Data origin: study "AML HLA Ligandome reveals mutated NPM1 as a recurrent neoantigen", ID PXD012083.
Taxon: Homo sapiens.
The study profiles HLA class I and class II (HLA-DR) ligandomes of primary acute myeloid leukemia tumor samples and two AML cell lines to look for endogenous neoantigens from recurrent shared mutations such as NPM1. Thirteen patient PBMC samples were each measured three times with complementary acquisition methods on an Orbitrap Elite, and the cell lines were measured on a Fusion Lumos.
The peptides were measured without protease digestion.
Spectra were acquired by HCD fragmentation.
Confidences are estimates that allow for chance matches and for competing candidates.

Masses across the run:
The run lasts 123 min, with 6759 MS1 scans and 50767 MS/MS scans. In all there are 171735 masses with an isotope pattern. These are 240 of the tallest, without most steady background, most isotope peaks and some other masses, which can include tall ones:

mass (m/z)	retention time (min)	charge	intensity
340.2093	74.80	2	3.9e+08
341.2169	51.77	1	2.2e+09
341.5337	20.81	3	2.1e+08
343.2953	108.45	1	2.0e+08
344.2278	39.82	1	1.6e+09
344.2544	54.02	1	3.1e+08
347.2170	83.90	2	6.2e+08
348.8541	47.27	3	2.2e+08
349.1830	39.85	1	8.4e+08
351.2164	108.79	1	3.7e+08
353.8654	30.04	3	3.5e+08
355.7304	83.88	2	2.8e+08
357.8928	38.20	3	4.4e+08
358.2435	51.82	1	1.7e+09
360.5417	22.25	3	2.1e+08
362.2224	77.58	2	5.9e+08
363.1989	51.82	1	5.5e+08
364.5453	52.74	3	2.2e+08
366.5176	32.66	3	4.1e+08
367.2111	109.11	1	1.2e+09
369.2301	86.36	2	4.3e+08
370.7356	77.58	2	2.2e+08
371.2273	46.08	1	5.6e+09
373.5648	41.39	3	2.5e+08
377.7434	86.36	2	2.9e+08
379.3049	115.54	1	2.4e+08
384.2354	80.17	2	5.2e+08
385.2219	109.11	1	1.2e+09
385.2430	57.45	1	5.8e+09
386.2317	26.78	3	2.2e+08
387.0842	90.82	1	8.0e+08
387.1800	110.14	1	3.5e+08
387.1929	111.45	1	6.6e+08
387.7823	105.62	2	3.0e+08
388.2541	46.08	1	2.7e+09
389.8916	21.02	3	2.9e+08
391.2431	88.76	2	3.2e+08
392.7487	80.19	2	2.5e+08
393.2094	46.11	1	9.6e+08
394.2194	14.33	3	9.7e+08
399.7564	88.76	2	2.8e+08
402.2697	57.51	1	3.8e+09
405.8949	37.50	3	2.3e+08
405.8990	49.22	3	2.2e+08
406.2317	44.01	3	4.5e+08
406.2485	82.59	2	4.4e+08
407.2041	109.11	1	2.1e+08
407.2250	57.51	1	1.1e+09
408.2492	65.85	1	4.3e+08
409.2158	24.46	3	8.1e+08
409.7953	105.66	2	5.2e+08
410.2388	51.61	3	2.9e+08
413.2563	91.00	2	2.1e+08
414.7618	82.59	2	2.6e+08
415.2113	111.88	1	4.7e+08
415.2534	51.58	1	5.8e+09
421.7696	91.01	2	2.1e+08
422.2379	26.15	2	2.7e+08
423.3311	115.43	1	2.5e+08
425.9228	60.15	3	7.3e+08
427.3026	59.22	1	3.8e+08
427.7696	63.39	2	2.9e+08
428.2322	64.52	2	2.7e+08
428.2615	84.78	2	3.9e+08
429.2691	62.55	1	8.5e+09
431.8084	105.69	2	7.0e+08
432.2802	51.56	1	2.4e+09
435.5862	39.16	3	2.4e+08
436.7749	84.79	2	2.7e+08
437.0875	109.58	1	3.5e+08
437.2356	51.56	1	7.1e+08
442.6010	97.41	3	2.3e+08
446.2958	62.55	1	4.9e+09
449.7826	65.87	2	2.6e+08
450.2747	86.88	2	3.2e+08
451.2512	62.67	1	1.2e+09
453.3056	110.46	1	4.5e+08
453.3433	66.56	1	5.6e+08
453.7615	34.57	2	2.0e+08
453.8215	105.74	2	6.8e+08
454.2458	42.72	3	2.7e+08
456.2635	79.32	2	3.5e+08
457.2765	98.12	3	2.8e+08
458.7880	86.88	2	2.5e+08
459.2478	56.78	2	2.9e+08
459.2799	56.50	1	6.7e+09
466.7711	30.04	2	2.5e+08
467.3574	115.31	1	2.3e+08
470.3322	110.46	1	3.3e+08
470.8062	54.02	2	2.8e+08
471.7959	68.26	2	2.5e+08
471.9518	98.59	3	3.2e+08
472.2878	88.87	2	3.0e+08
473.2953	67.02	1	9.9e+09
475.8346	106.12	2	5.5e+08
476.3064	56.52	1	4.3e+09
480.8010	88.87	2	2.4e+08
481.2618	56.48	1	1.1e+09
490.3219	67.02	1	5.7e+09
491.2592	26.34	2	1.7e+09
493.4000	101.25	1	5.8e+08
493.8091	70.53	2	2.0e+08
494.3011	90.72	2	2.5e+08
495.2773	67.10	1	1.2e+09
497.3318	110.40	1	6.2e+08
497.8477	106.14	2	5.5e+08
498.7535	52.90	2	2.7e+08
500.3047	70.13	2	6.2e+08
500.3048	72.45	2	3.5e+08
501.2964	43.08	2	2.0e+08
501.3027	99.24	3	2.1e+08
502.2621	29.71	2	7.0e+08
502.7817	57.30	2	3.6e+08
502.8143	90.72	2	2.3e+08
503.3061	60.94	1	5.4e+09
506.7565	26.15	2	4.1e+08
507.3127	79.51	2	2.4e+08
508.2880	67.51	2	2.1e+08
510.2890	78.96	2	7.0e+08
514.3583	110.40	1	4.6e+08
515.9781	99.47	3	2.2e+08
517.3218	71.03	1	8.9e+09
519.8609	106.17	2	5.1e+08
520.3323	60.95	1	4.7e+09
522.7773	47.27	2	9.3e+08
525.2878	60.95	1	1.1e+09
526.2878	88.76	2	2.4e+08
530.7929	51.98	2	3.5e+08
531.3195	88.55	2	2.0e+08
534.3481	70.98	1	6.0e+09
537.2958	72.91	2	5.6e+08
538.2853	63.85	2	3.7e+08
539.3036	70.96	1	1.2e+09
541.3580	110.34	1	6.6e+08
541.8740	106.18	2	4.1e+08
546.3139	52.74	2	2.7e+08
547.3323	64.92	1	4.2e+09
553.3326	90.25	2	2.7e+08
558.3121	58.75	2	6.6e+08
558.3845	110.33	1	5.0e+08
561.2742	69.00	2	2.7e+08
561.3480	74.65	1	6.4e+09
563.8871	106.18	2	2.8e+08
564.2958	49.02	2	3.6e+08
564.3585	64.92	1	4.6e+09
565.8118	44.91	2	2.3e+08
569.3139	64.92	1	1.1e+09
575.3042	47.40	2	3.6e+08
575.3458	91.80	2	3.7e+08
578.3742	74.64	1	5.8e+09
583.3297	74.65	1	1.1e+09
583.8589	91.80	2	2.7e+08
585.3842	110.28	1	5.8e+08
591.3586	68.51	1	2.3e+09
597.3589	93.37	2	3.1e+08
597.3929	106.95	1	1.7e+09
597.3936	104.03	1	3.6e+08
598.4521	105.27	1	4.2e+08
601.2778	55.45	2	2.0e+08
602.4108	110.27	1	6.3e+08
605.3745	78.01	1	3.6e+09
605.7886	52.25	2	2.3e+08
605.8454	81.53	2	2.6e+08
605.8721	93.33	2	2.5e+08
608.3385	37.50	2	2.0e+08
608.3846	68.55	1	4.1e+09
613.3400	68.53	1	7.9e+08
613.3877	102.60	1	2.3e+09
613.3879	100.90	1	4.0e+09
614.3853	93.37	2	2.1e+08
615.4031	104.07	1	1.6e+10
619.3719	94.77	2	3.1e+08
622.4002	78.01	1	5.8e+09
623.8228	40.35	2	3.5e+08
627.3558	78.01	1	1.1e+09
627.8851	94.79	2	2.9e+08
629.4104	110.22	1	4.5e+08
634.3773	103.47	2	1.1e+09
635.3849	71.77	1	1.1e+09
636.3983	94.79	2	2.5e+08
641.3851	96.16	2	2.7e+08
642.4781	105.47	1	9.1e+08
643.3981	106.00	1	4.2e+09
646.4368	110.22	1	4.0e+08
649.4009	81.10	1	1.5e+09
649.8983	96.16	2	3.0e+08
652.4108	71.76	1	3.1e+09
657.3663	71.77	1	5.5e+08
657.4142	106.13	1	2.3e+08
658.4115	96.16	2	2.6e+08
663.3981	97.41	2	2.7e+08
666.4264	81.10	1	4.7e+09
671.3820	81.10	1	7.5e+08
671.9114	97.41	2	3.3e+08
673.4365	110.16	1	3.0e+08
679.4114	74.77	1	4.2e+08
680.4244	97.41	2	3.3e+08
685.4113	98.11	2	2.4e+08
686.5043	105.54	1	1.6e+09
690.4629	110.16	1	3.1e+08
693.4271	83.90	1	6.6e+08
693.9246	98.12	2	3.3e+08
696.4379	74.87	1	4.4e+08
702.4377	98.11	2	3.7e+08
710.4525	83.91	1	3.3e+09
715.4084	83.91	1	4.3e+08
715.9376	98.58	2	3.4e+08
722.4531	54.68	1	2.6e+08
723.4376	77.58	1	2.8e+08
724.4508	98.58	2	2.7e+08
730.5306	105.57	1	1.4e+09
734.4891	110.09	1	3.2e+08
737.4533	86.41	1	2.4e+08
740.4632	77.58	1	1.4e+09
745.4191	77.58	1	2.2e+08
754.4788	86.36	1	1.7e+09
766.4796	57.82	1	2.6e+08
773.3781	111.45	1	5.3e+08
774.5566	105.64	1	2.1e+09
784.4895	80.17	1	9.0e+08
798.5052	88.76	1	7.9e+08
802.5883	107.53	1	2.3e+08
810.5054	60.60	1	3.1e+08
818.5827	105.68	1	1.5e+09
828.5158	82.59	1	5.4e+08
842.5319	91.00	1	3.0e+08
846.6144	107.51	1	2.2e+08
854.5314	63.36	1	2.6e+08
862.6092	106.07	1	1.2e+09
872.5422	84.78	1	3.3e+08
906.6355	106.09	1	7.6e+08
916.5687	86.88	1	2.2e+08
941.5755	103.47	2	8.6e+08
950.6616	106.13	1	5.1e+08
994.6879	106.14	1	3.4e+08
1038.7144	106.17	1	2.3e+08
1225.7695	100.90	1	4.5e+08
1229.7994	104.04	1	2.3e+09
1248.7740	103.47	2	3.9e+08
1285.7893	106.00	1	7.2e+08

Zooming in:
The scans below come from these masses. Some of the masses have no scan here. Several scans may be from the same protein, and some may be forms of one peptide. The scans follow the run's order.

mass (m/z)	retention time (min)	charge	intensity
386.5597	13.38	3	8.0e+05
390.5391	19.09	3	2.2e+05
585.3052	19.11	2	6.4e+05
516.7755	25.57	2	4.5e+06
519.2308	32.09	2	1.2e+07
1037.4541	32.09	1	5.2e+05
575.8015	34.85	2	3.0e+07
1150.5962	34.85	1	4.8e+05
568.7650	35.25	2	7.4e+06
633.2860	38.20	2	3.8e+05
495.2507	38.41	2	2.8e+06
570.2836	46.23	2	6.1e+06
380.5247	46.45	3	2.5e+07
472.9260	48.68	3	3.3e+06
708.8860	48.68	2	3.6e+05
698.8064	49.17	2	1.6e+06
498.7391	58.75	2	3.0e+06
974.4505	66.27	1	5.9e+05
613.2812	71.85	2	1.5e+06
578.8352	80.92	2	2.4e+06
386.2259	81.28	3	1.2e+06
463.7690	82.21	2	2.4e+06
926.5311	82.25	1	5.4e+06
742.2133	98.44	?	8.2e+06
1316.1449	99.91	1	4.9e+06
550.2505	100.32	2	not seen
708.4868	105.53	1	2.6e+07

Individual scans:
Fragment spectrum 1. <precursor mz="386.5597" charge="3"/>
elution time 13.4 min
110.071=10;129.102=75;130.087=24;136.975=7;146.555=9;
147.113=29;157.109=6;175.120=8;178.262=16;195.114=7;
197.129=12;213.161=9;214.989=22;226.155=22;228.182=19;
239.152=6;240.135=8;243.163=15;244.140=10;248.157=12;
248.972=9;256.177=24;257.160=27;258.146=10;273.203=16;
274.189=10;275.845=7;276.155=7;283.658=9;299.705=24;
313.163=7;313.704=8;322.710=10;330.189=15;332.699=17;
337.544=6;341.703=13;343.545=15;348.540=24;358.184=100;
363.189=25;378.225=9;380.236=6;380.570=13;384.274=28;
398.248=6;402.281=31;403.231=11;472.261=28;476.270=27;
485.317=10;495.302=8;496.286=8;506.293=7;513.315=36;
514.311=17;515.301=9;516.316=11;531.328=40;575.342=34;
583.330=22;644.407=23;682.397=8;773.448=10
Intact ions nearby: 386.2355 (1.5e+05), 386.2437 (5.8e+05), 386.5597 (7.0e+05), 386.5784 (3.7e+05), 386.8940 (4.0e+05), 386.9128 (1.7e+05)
Ions assigned:
129.10 → y1-H2O+
130.09 → y1-NH3+
147.11 → y1+
244.14 → b2+
258.15 → y2-H2O+
276.16 → y2+
283.66 → b5-NH3++
330.19 → a3+
332.70 → b6-H2O++
341.70 → b6++
358.18 → b3+
363.19 → y3+
398.25 → b7++
476.27 → y4+
575.34 → y5+
583.33 → b5+
682.40 → b6+
Best match: RSNPKVLSEK (prob. 0.99)
From: rRNA-processing protein UTP23 homolog (UTP23, Q9BRU9)
Looks chimeric with: RVKELEVRK, charge 3, m/z 386.24; its peaks: b2+ 256.18, b3+ 384.27, y3+ 402.28, b4+ 513.32, y4+ 531.33, y5+ 644.41, y6+ 773.45

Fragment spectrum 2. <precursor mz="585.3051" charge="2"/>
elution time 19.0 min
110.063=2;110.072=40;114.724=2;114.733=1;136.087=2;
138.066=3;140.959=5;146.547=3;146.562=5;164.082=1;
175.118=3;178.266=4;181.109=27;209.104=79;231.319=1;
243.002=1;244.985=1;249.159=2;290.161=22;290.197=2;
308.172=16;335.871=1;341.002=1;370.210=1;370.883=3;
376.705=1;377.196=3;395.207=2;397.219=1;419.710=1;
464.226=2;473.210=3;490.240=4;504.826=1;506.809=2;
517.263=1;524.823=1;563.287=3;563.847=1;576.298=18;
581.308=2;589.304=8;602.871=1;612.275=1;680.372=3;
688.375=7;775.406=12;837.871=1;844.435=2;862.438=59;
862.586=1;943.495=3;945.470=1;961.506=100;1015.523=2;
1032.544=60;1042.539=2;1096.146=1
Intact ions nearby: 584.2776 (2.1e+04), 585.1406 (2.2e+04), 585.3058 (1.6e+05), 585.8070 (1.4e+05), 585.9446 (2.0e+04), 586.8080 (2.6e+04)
Ions assigned:
110.07 → immonium H
175.12 → y1+
181.11 → a2+
209.10 → b2+
290.16 → b3-H2O+
308.17 → b3+
377.20 → b4-H2O+
395.21 → b4+
464.23 → b5-H2O+
473.21 → y4-NH3+
490.24 → y4+
576.30 → prec-H2O++
581.31 → b6+
589.30 → y5+
680.37 → b7+
688.38 → y6+
775.41 → y7+
844.44 → y8-H2O+
862.44 → y8+
943.50 → y9-H2O+
961.51 → y9+
1015.52 → y10-NH3+
1032.54 → y10+
Best match: HAVSSVVNNSR (prob. 0.99)
From: Abasic site processing protein HMCES (HMCES, Q96FZ2)

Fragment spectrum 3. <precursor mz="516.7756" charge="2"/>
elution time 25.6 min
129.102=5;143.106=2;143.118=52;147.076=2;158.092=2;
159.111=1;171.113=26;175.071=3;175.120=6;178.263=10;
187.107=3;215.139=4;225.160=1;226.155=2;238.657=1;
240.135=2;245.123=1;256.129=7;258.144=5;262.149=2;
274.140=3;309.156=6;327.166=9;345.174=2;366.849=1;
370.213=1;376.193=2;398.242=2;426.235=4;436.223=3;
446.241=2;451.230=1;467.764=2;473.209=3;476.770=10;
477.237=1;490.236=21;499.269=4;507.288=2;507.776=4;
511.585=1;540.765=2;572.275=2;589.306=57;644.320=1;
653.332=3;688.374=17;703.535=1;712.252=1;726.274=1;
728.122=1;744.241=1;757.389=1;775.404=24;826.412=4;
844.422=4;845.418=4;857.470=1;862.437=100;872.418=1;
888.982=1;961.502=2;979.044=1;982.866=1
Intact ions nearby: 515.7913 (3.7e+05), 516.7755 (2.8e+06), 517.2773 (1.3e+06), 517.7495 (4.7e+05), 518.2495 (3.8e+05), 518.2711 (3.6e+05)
Compared with scan 2, this peptide measures about 137.06 Da lighter. Shared peaks include that scan's y1+, y4+, y5+, y6+, y7+, y8+ and y9+. Shifted by that mass: that scan's b3+ to 171.11 (b2+ here), b4+ to 258.14 (b3+ here).
Ions assigned:
143.12 → a2+
147.08 → int. SS-CO
158.09 → y1-NH3+
159.11 → int. VS-CO
171.11 → b2+
175.07 → int. SS
175.12 → y1+
187.11 → int. VS
240.14 → b3-H2O+
245.12 → y2-NH3+
256.13 → int. VSS-H2O
258.14 → b3+
262.15 → y2+
274.14 → int. VSS
327.17 → b4-H2O+
345.17 → b4+
376.19 → y3+
426.24 → b5-H2O+
473.21 → y4-NH3+
490.24 → y4+
507.78 → prec-H2O++
572.28 → y5-NH3+
589.31 → y5+
688.37 → y6+
757.39 → y7-H2O+
775.40 → y7+
844.42 → y8-H2O+
845.42 → y8-NH3+
862.44 → y8+
961.50 → y9+
Best match: AVSSVVNNSR (prob. 0.99)
From: Abasic site processing protein HMCES (HMCES, Q96FZ2)

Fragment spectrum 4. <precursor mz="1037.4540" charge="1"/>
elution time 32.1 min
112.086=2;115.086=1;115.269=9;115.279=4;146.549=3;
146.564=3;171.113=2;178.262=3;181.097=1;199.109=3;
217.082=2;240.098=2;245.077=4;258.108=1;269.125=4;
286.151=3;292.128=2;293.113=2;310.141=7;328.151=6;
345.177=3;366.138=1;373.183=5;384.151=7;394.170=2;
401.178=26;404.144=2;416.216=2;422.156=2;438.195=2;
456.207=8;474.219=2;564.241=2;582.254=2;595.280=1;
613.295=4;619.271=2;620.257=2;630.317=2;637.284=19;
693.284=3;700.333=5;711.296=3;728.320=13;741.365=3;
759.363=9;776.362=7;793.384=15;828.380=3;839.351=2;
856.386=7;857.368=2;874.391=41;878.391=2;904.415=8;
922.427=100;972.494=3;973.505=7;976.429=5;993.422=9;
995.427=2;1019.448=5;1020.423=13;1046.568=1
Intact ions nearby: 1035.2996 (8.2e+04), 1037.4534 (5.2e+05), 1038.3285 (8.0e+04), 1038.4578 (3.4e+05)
Ions assigned:
112.09 → immonium R-NH3
171.11 → int. PT-CO
181.10 → int. PT-H2O
199.11 → int. PT
217.08 → a2+
240.10 → int. EQ-H2O
245.08 → b2+
258.11 → int. EQ
286.15 → int. ER
292.13 → y2-H2O+
310.14 → y2+
328.15 → int. PTE
373.18 → a3+
401.18 → b3+
456.21 → int. PTEQ
582.25 → b5-NH3+
619.27 → y5-H2O+
620.26 → y5-NH3+
637.28 → y5+
711.30 → b6-NH3+
728.32 → b6+
776.36 → y6-NH3+
793.38 → y6+
828.38 → a7+
839.35 → b7-NH3+
856.39 → b7+
904.42 → y7-H2O+
922.43 → y7+
1019.45 → prec-H2O+
1020.42 → prec-NH3+
Best match: DERPTEQY (prob. 0.99)
From: 26S proteasome regulatory subunit 6A (PSMC3, P17980)

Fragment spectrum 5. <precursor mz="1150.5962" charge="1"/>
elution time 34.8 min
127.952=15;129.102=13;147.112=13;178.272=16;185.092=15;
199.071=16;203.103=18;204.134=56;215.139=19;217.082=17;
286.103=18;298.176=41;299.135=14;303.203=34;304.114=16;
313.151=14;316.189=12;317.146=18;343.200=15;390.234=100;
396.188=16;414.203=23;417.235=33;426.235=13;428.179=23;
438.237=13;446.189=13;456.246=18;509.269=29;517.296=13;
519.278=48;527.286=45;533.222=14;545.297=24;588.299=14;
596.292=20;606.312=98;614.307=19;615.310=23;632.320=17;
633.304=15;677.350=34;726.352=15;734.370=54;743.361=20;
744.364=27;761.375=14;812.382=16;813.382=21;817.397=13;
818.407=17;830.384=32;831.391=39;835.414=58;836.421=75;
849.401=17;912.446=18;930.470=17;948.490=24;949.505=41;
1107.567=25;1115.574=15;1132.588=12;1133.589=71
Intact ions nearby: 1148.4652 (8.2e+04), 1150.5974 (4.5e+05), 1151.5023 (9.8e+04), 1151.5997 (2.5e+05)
Ions assigned:
129.10 → y1-H2O+
147.11 → y1+
199.07 → int. SE-H2O
203.10 → b2+
204.13 → y2+
215.14 → int. TI
217.08 → int. SE
286.10 → int. SES-H2O
303.20 → y3+
304.11 → int. SES
316.19 → b3+
317.15 → int. TGAS
343.20 → int. ITGA
390.23 → y4+
417.24 → b4+
517.30 → a6+
519.28 → y5+
527.29 → b6-H2O+
545.30 → b6+
588.30 → y6-H2O+
606.31 → y6+
614.31 → b7-H2O+
632.32 → b7+
677.35 → y7+
734.37 → y8+
743.36 → b8-H2O+
761.38 → b8+
817.40 → y9-H2O+
830.38 → b9-H2O+
835.41 → y9+
948.49 → y10+
1132.59 → prec-H2O+
1133.59 → prec-NH3+
Best match: TTITGASESVGK (prob. 0.99)
From: UBX domain-containing protein 7 (UBXN7, O94888)

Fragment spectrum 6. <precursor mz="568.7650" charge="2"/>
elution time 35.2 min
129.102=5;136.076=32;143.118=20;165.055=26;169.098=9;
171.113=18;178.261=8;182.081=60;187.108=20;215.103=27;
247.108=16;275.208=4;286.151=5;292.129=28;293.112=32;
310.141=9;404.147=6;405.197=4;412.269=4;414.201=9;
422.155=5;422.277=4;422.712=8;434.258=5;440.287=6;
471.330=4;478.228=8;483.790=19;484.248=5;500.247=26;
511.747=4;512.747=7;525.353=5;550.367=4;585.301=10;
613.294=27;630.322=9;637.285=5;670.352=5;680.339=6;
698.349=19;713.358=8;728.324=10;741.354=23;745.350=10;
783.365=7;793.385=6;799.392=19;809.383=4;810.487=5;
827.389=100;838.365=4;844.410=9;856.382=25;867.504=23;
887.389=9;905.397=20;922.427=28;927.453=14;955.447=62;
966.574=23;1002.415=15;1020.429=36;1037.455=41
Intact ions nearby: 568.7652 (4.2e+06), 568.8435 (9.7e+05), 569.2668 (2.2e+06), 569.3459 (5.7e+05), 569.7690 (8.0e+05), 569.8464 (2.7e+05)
Compared with scan 4, the neutral mass is about 99.07 Da heavier. Recurring here: that scan's y2+, y5+, y6+ and y7+. Shifted by that mass: scan 4's b3+ to 500.25 (b4+ here), b6+ to 827.39 (b7+ here), b7+ to 955.45 (b8+ here).
Ions assigned:
136.08 → immonium Y
182.08 → y1+
187.11 → a2+
215.10 → b2+
286.15 → int. ER
292.13 → y2-H2O+
293.11 → y2-NH3+
310.14 → y2+
405.20 → b7-H2O++
414.20 → b7++
422.16 → y3-NH3+
478.23 → b8++
500.25 → b4+
637.29 → y5+
670.35 → a6+
680.34 → b6-H2O+
698.35 → b6+
793.39 → y6+
799.39 → a7+
809.38 → b7-H2O+
827.39 → b7+
905.40 → y7-NH3+
922.43 → y7+
927.45 → a8+
955.45 → b8+
1020.43 → y8-NH3+
1037.46 → y8+
Best match: VDERPTEQY (prob. 0.99)
From: 26S proteasome regulatory subunit 6A (PSMC3, P17980)
Looks chimeric with: AVVGGLDIHKK, charge 2, m/z 568.84; its peaks: b2+ 171.11, y2+ 275.21, y3+ 412.27, y4+ 525.35, y7+ 810.49, y8+ 867.50, y9+ 966.57

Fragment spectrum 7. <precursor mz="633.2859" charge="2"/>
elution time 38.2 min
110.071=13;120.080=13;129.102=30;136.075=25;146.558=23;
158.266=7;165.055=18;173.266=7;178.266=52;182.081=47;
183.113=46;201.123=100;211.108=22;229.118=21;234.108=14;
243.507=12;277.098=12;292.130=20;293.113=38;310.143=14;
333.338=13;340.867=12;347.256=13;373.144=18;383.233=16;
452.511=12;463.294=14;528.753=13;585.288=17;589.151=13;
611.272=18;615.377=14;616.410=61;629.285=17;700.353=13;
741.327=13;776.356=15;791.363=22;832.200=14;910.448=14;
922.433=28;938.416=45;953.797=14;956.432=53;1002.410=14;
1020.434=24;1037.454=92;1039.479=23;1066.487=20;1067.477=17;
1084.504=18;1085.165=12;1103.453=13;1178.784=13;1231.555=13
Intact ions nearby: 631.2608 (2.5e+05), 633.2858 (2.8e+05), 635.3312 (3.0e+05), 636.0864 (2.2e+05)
Relative to scan 6, this peptide measures about 129.04 Da heavier. The peaks in common include that scan's y1+, y2+, y7+ and y8+. Moved by the same mass: scan 6's b4+ to 629.29 (b5+ here), b7+ to 956.43 (b8+ here), b8+ to 1084.50 (b9+ here).
Ions assigned:
136.08 → immonium Y
182.08 → y1+
201.12 → a2+
211.11 → b2-H2O+
229.12 → b2+
292.13 → y2-H2O+
293.11 → y2-NH3+
310.14 → y2+
611.27 → b5-H2O+
629.29 → b5+
776.36 → y6-NH3+
922.43 → y7+
938.42 → b8-H2O+
956.43 → b8+
1020.43 → y8-NH3+
1037.45 → y8+
1066.49 → b9-H2O+
1067.48 → b9-NH3+
1084.50 → b9+
Best match: EVDERPTEQY (prob. 0.90)
From: 26S proteasome regulatory subunit 6A (PSMC3, P17980)

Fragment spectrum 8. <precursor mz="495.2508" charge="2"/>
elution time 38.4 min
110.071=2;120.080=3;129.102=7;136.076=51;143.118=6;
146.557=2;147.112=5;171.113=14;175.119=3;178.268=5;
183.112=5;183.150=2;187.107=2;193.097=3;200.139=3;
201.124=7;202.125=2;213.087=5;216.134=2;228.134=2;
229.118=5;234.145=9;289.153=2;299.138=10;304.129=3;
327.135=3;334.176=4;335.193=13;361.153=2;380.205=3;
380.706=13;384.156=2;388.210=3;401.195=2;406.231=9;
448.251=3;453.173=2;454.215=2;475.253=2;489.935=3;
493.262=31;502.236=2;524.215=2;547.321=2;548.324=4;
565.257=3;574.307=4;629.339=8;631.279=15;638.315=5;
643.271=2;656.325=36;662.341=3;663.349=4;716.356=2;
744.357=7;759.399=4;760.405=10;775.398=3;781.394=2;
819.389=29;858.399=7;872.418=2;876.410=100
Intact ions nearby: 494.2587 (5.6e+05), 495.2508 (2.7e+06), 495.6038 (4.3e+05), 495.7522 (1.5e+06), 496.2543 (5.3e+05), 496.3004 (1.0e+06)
Ions assigned:
129.10 → y1-H2O+
136.08 → immonium Y
143.12 → a2+
147.11 → y1+
171.11 → b2+
216.13 → y2-H2O+
234.15 → y2+
299.14 → int. YY-CO
327.14 → int. YY
334.18 → b3+
335.19 → y3+
384.16 → int. GYY
401.20 → y7-H2O++
406.23 → y4+
475.25 → y5-H2O+
493.26 → y5+
638.32 → y6-H2O+
656.33 → y6+
819.39 → y7+
858.40 → y8-H2O+
876.41 → y8+
Best match: IGYYSATSK (prob. 0.99)
From: Constitutive coactivator of PPAR-gamma-like protein 1 (FAM120A, Q9NZB2)

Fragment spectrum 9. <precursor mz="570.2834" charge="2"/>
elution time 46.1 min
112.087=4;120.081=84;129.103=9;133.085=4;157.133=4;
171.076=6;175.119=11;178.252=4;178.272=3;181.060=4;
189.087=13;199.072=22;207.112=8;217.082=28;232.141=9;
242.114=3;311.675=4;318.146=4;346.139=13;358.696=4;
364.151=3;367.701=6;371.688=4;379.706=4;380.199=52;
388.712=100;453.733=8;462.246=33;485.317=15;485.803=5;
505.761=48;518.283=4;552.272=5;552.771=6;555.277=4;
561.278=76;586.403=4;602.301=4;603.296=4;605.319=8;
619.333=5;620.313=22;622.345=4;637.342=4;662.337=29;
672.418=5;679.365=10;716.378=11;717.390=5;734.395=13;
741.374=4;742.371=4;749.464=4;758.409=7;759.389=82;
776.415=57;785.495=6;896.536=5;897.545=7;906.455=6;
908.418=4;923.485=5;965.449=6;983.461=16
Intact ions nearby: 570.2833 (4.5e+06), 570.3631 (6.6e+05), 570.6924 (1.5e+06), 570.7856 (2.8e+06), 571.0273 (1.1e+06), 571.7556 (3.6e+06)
Ions assigned:
112.09 → immonium R-NH3
120.08 → immonium F
175.12 → y1+
189.09 → a2+
199.07 → b2-H2O+
217.08 → b2+
232.14 → y2+
242.11 → int. PGS
311.68 → y5++
346.14 → b3-H2O+
364.15 → b3+
379.71 → y7-H2O++
380.20 → y7-NH3++
388.71 → y7++
453.73 → y8-NH3++
462.25 → y8++
505.76 → y9++
518.28 → y4-NH3+
561.28 → prec-H2O++
602.30 → int. PGSFRG
605.32 → y5-NH3+
622.35 → y5+
662.34 → y6-NH3+
679.37 → y6+
758.41 → y7-H2O+
759.39 → y7-NH3+
776.42 → y7+
906.46 → y8-NH3+
908.42 → b8+
923.49 → y8+
965.45 → b9+
Best match: ESFPGSFRGR (prob. 0.99)
From: Cell division cycle-associated protein 7 (CDCA7, Q9BWT1)

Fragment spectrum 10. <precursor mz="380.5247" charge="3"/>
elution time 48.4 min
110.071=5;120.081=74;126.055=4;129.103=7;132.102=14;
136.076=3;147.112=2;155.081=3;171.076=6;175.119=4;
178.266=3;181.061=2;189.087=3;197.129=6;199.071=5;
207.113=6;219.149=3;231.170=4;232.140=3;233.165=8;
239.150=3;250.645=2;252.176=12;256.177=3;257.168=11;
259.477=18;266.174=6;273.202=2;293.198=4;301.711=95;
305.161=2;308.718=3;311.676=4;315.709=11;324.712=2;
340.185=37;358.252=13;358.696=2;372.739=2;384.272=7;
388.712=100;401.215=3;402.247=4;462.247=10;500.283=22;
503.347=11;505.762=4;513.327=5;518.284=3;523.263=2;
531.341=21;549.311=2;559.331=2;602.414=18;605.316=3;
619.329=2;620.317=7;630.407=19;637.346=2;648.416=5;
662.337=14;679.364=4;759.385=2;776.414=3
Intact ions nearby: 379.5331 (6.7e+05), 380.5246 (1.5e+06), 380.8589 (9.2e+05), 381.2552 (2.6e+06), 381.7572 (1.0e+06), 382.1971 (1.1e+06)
The same neutral mass as scan 9, at another charge, but 2 min later. The peaks in common include scan 9's y1+, y2+, y5++, y6+, y7+, y7++, y8++ and y9++.
Ions assigned:
120.08 → immonium F
155.08 → int. PG
175.12 → y1+
189.09 → a2+
199.07 → b2-H2O+
232.14 → y2+
259.48 → y7+++
311.68 → y5++
340.19 → y6++
388.71 → y7++
462.25 → y8++
505.76 → y9++
518.28 → y4-NH3+
605.32 → y5-NH3+
662.34 → y6-NH3+
679.36 → y6+
759.39 → y7-NH3+
776.41 → y7+
Best match: ESFPGSFRGR (prob. 0.99)
From: Cell division cycle-associated protein 7 (CDCA7, Q9BWT1)

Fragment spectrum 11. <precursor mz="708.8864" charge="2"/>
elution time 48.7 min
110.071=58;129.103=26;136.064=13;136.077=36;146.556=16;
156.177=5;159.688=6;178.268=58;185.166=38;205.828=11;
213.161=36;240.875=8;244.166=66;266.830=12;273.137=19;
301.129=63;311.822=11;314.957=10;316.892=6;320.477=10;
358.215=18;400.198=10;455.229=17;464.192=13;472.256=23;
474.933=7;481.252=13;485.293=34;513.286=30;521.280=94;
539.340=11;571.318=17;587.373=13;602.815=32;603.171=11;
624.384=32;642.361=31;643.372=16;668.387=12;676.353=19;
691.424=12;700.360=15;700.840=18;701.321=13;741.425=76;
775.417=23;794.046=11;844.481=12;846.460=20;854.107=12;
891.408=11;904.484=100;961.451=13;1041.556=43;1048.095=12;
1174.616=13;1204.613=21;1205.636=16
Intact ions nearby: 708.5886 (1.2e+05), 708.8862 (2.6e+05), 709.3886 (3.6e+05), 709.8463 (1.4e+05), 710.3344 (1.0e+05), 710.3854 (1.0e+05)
Ions assigned:
110.07 → immonium H
129.10 → y1-H2O+
136.08 → immonium Y
185.17 → a2+
213.16 → b2+
244.17 → y2+
358.22 → y3+
400.20 → int. HYV
455.23 → y4-NH3+
472.26 → y4+
485.29 → a4+
513.29 → b4+
521.28 → y9++
571.32 → y5+
602.82 → y10++
642.36 → y6+
676.35 → b5+
741.43 → y7+
775.42 → b6+
846.46 → b7+
904.48 → y8+
1041.56 → y9+
1204.61 → y10+
Best match: VLYHYVAVNNPK (prob. 0.99)
From: Dolichyl-diphosphooligosaccharide--protein glycosyltransferase subunit 4 (OST4, P0C6T2)

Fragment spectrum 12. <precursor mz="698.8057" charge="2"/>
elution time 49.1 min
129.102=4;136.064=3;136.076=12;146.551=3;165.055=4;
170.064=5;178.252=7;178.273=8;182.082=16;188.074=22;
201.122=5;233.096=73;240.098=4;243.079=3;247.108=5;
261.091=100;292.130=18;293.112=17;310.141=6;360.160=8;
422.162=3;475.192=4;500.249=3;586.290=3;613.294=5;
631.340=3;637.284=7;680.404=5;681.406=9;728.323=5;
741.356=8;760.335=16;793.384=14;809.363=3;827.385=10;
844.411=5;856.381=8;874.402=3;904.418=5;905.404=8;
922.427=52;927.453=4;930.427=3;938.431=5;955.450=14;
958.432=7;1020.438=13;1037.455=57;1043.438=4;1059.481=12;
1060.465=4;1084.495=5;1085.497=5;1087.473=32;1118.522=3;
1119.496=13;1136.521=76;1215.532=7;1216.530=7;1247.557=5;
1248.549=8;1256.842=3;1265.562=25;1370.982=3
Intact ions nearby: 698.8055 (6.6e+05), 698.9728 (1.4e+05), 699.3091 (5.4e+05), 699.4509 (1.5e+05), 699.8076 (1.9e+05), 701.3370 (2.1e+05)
Compared with scan 7, the neutral mass is about 131.04 Da heavier. Shared peaks include scan 7's y1+, y2+, y7+ and y8+. Shifted by that mass: that scan's b2+ to 360.16 (b3+ here), b5+ to 760.34 (b6+ here), b8+ to 1087.47 (b9+ here), b9+ to 1215.53 (b10+ here).
Ions assigned:
136.08 → immonium Y
182.08 → y1+
233.10 → a2+
243.08 → b2-H2O+
261.09 → b2+
292.13 → y2-H2O+
293.11 → y2-NH3+
310.14 → y2+
360.16 → b3+
475.19 → b4+
500.25 → int. VDER
637.28 → y5+
760.34 → b6+
793.38 → y6+
904.42 → y7-H2O+
905.40 → y7-NH3+
922.43 → y7+
958.43 → b8+
1037.46 → y8+
1059.48 → a9+
1087.47 → b9+
1118.52 → y9-H2O+
1119.50 → y9-NH3+
1136.52 → y9+
1215.53 → b10+
1216.53 → b10+ M+1
1247.56 → y10-H2O+
1248.55 → y10-NH3+
1265.56 → y10+
Best match: MEVDERPTEQY (prob. 0.99)
From: 26S proteasome regulatory subunit 6A (PSMC3, P17980)

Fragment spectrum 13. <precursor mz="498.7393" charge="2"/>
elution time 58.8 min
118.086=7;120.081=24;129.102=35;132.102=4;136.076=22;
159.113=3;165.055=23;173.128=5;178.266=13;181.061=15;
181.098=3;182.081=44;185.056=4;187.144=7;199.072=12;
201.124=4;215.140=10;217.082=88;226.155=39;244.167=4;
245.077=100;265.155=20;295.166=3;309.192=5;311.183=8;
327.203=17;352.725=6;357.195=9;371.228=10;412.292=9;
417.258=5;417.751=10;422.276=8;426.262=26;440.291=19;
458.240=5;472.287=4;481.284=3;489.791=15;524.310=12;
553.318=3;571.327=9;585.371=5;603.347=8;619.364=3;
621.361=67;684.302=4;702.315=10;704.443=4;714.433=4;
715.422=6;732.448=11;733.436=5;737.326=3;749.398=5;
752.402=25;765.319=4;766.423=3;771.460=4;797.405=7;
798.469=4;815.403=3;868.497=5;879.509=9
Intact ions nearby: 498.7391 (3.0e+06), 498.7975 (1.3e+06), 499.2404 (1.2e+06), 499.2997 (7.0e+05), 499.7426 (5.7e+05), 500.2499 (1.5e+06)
Ions assigned:
136.08 → immonium Y
182.08 → y1+
187.14 → int. TL-CO
215.14 → int. TL
217.08 → a2+
226.16 → int. PK
245.08 → b2+
295.17 → y2+
309.19 → int. PKT-H2O
311.18 → y5++
327.20 → int. PKT
357.20 → int. MPK
458.24 → int. MPKT
524.31 → y4+
603.35 → y5-H2O+
621.36 → y5+
684.30 → b6-H2O+
702.32 → b6+
752.40 → y6+
815.40 → b7+
Best match: DEMPKTLY (prob. 0.99)
From: Cytotoxic granule associated RNA binding protein TIA1 (TIA1, P31483)

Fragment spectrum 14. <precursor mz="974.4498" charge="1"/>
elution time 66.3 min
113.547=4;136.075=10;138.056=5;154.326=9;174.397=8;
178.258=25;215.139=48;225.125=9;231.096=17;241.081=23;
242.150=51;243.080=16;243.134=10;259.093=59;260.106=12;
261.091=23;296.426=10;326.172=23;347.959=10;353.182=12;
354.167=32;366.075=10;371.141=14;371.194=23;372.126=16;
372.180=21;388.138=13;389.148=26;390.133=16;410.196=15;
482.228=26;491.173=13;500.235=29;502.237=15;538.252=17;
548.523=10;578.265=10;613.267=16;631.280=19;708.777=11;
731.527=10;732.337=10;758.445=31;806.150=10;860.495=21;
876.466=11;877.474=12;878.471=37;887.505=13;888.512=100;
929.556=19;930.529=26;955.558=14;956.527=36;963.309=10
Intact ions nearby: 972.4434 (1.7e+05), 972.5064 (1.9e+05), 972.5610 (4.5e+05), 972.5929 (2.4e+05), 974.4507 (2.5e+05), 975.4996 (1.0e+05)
Ions assigned:
215.14 → y2+
231.10 → a2+
259.09 → b2+
326.17 → y3-H2O+
353.18 → int. ELQ-H2O
371.14 → int. QME-H2O
371.19 → int. ELQ
372.18 → b3+
389.15 → int. QME
482.23 → b4-H2O+
500.24 → b4+
502.24 → int. ELQM
613.27 → b5-H2O+
631.28 → b5+
Best match: EELQMEPV (prob. 0.90)
From: Prenylated Rab acceptor protein 1 (RABAC1, Q9UI14)

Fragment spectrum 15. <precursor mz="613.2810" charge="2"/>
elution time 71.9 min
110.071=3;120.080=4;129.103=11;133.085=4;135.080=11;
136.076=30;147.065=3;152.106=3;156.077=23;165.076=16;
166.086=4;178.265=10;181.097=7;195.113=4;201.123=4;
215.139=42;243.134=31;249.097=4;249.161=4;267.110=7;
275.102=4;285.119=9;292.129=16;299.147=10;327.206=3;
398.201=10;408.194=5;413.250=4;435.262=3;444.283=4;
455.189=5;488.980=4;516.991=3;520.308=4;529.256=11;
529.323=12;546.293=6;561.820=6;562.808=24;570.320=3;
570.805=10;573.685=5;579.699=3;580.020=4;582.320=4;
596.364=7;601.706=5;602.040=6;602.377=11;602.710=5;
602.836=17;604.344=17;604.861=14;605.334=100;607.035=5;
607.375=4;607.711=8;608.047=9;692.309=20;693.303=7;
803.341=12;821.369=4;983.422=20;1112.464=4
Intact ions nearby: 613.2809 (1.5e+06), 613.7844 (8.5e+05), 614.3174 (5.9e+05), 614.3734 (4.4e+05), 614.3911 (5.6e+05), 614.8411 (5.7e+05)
Ions assigned:
110.07 → immonium H
136.08 → immonium Y
156.08 → y1+
215.14 → a2+
243.13 → b2+
267.11 → y2-H2O+
285.12 → y2+
398.20 → y3+
408.19 → int. YML
455.19 → int. YQY
692.31 → y5+
803.34 → y6-NH3+
983.42 → y7+
1112.46 → y8+
Best match: LEYQYMLEH (prob. 0.99)
From: Kinetochore-associated protein 1 (KNTC1, P50748)

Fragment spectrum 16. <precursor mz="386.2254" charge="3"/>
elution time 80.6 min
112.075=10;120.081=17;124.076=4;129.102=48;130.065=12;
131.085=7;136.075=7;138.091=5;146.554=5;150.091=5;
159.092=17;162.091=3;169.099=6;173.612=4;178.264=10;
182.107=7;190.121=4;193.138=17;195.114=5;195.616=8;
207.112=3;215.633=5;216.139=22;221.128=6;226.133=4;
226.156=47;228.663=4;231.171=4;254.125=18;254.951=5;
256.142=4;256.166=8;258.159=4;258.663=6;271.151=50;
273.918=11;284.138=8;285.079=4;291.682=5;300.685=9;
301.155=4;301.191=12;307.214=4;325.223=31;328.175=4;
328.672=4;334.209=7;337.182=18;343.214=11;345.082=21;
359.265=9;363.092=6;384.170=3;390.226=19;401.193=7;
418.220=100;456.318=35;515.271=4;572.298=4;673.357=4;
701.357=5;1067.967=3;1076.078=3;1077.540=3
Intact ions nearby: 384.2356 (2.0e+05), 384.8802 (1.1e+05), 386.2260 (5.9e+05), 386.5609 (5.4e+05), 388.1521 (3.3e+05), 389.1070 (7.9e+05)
Ions assigned:
120.08 → immonium F
159.09 → immonium W
228.66 → y4++
231.17 → y2+
254.13 → b2-NH3+
271.15 → b2+
325.22 → int. PKV
359.27 → y3+
390.23 → a3+
401.19 → b3-NH3+
418.22 → b3+
456.32 → y4+
515.27 → b4+
673.36 → a5+
701.36 → b5+
Best match: NRFPWPKVL (prob. 0.99)
From: Protein 4.1 (EPB41, P11171)

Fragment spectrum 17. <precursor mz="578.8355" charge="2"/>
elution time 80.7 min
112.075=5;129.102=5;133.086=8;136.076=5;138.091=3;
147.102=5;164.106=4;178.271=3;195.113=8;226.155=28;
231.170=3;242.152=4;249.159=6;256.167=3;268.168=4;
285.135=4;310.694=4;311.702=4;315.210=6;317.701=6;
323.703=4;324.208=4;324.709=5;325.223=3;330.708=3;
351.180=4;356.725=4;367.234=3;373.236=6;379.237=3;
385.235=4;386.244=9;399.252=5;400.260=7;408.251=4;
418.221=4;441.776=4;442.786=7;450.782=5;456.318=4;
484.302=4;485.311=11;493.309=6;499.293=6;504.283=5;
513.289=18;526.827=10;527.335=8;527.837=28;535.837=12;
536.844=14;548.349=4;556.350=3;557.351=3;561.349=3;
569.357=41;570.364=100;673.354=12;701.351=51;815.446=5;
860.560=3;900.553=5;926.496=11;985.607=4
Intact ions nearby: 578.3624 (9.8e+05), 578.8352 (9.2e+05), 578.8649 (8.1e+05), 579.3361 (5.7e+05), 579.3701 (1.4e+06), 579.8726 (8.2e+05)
The same neutral mass as scan 16, at another charge and at about the same time. Recurring here: scan 16's b3+, b5+, y2+ and y4+.
Ions assigned:
231.17 → y2+
351.18 → b5++
418.22 → b3+
456.32 → y4+
504.28 → b8-H2O++
513.29 → b8++
673.35 → a5+
701.35 → b5+
926.50 → b7+
Best match: NRFPWPKVL (prob. 0.75); else other (prob. 0.25)
From: Protein 4.1 (EPB41, P11171), if the peptide is right

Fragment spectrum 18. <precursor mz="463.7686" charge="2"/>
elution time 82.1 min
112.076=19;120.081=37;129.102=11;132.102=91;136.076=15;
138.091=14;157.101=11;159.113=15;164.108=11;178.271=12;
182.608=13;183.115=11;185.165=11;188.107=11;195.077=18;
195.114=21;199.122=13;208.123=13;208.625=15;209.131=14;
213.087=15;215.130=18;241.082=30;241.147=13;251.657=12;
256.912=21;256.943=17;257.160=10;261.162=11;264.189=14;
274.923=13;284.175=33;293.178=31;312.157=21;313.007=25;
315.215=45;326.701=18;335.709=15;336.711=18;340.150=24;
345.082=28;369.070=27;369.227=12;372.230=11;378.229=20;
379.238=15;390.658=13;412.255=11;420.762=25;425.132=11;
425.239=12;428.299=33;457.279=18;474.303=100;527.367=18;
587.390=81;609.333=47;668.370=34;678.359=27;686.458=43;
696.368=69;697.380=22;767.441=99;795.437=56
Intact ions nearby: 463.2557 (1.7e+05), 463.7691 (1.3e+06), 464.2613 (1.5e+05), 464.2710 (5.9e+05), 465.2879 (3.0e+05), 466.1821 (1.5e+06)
Ions assigned:
132.10 → y1+
213.09 → a2+
241.08 → b2+
312.16 → a3+
340.15 → b3+
457.28 → y4-NH3+
474.30 → y4+
587.39 → y5+
609.33 → b5+
668.37 → a6+
678.36 → b6-H2O+
686.46 → y6+
696.37 → b6+
767.44 → a7+
795.44 → b7+
Best match: (pyro)-QEVIRSVL (prob. 0.99)
From: Toll-interacting protein (TOLLIP, Q9H0E2)

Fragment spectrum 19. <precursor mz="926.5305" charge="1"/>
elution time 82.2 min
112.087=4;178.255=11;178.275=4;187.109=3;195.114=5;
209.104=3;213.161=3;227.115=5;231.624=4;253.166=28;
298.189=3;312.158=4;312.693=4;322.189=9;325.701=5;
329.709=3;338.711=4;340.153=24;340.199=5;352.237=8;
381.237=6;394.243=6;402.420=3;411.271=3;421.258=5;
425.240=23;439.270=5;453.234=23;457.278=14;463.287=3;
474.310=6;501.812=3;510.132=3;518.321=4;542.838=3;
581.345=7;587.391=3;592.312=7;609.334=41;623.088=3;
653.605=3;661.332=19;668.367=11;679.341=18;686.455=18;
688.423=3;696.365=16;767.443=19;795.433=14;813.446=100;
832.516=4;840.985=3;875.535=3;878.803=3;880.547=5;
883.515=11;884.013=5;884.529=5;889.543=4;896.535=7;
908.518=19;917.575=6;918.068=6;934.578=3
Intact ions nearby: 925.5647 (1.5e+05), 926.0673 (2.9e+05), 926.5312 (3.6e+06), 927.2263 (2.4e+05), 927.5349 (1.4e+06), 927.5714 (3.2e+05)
The same neutral mass as scan 18, at another charge and at about the same time. Recurring here: scan 18's b3+, b5+, b6+, b7+, y4+, y5+ and y6+.
Ions assigned:
112.09 → immonium R-NH3
213.16 → y2-H2O+
312.16 → a3+
340.15 → b3+
425.24 → a4+
453.23 → b4+
457.28 → y4-NH3+
474.31 → y4+
587.39 → y5+
592.31 → b5-NH3+
609.33 → b5+
668.37 → a6+
679.34 → b6-NH3+
686.46 → y6+
696.37 → b6+
767.44 → a7+
795.43 → b7+
908.52 → prec-H2O+
Best match: (pyro)-QEVIRSVL (prob. 0.99)
From: Toll-interacting protein (TOLLIP, Q9H0E2)

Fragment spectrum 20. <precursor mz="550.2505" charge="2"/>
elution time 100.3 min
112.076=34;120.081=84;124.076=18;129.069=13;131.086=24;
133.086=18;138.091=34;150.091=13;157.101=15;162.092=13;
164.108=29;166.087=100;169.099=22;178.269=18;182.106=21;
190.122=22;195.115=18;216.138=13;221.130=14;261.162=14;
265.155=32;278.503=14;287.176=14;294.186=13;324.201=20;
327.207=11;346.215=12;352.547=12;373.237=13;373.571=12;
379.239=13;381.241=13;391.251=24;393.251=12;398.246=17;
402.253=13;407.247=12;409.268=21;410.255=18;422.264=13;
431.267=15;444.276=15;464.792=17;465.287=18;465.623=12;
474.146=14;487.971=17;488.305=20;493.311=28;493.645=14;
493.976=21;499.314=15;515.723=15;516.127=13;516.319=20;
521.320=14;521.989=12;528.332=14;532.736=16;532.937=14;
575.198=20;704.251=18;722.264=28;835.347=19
Ions assigned:
120.08 → immonium F
166.09 → y1+
265.16 → y2+
474.15 → b4+
575.20 → b5+
704.25 → b6-H2O+
722.26 → b6+
835.35 → b7+
Best match: NEDDTFLVF (prob. 0.85); else DDTFENLVF (prob. 0.10)
From: Neurolysin, mitochondrial (NLN, Q9BYT8)

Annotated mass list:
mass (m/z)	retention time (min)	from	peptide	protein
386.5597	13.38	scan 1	RSNPKVLSEK	UTP23
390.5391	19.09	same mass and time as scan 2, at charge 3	HAVSSVVNNSR	HMCES
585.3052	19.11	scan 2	HAVSSVVNNSR	HMCES
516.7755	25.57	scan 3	AVSSVVNNSR	HMCES
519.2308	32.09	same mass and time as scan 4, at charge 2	DERPTEQY	PSMC3
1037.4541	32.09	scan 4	DERPTEQY	PSMC3
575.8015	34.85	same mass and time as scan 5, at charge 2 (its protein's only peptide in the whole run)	TTITGASESVGK	UBXN7 (rests on one peptide)
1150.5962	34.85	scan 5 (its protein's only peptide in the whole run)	TTITGASESVGK	UBXN7 (rests on one peptide)
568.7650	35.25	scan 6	VDERPTEQY	PSMC3
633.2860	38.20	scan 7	EVDERPTEQY	PSMC3
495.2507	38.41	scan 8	IGYYSATSK	FAM120A
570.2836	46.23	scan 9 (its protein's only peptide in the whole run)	ESFPGSFRGR	CDCA7 (rests on one peptide)
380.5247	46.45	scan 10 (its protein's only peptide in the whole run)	ESFPGSFRGR	CDCA7 (rests on one peptide)
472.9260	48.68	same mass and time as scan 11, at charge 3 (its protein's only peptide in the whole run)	VLYHYVAVNNPK	OST4 (rests on one peptide)
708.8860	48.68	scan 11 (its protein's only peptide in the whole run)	VLYHYVAVNNPK	OST4 (rests on one peptide)
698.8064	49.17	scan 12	MEVDERPTEQY	PSMC3
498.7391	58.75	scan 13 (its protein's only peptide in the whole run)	DEMPKTLY	TIA1 (rests on one peptide)
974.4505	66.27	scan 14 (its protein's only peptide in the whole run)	EELQMEPV	RABAC1 (rests on one peptide)
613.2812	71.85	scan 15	LEYQYMLEH	KNTC1
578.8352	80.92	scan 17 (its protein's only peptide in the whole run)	NRFPWPKVL (uncertain)	EPB41, if the peptide is right (rests on one peptide)
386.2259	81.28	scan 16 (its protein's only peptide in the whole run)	NRFPWPKVL	EPB41 (rests on one peptide)
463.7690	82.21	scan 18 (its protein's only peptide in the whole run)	(pyro)-QEVIRSVL	TOLLIP (rests on one peptide)
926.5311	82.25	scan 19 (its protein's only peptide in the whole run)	(pyro)-QEVIRSVL	TOLLIP (rests on one peptide)
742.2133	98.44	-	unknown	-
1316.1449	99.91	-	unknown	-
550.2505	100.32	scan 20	NEDDTFLVF	NLN
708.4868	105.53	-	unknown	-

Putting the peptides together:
- Scans 2 and 3: 2 peptides of Abasic site processing protein HMCES (HMCES, Q96FZ2). These scans cover residues 250-260 of its 354 residues.
- Scans 4, 6, 7 and 12: 4 peptides of 26S proteasome regulatory subunit 6A (PSMC3, P17980). These scans cover residues 175-185 of its 439 residues.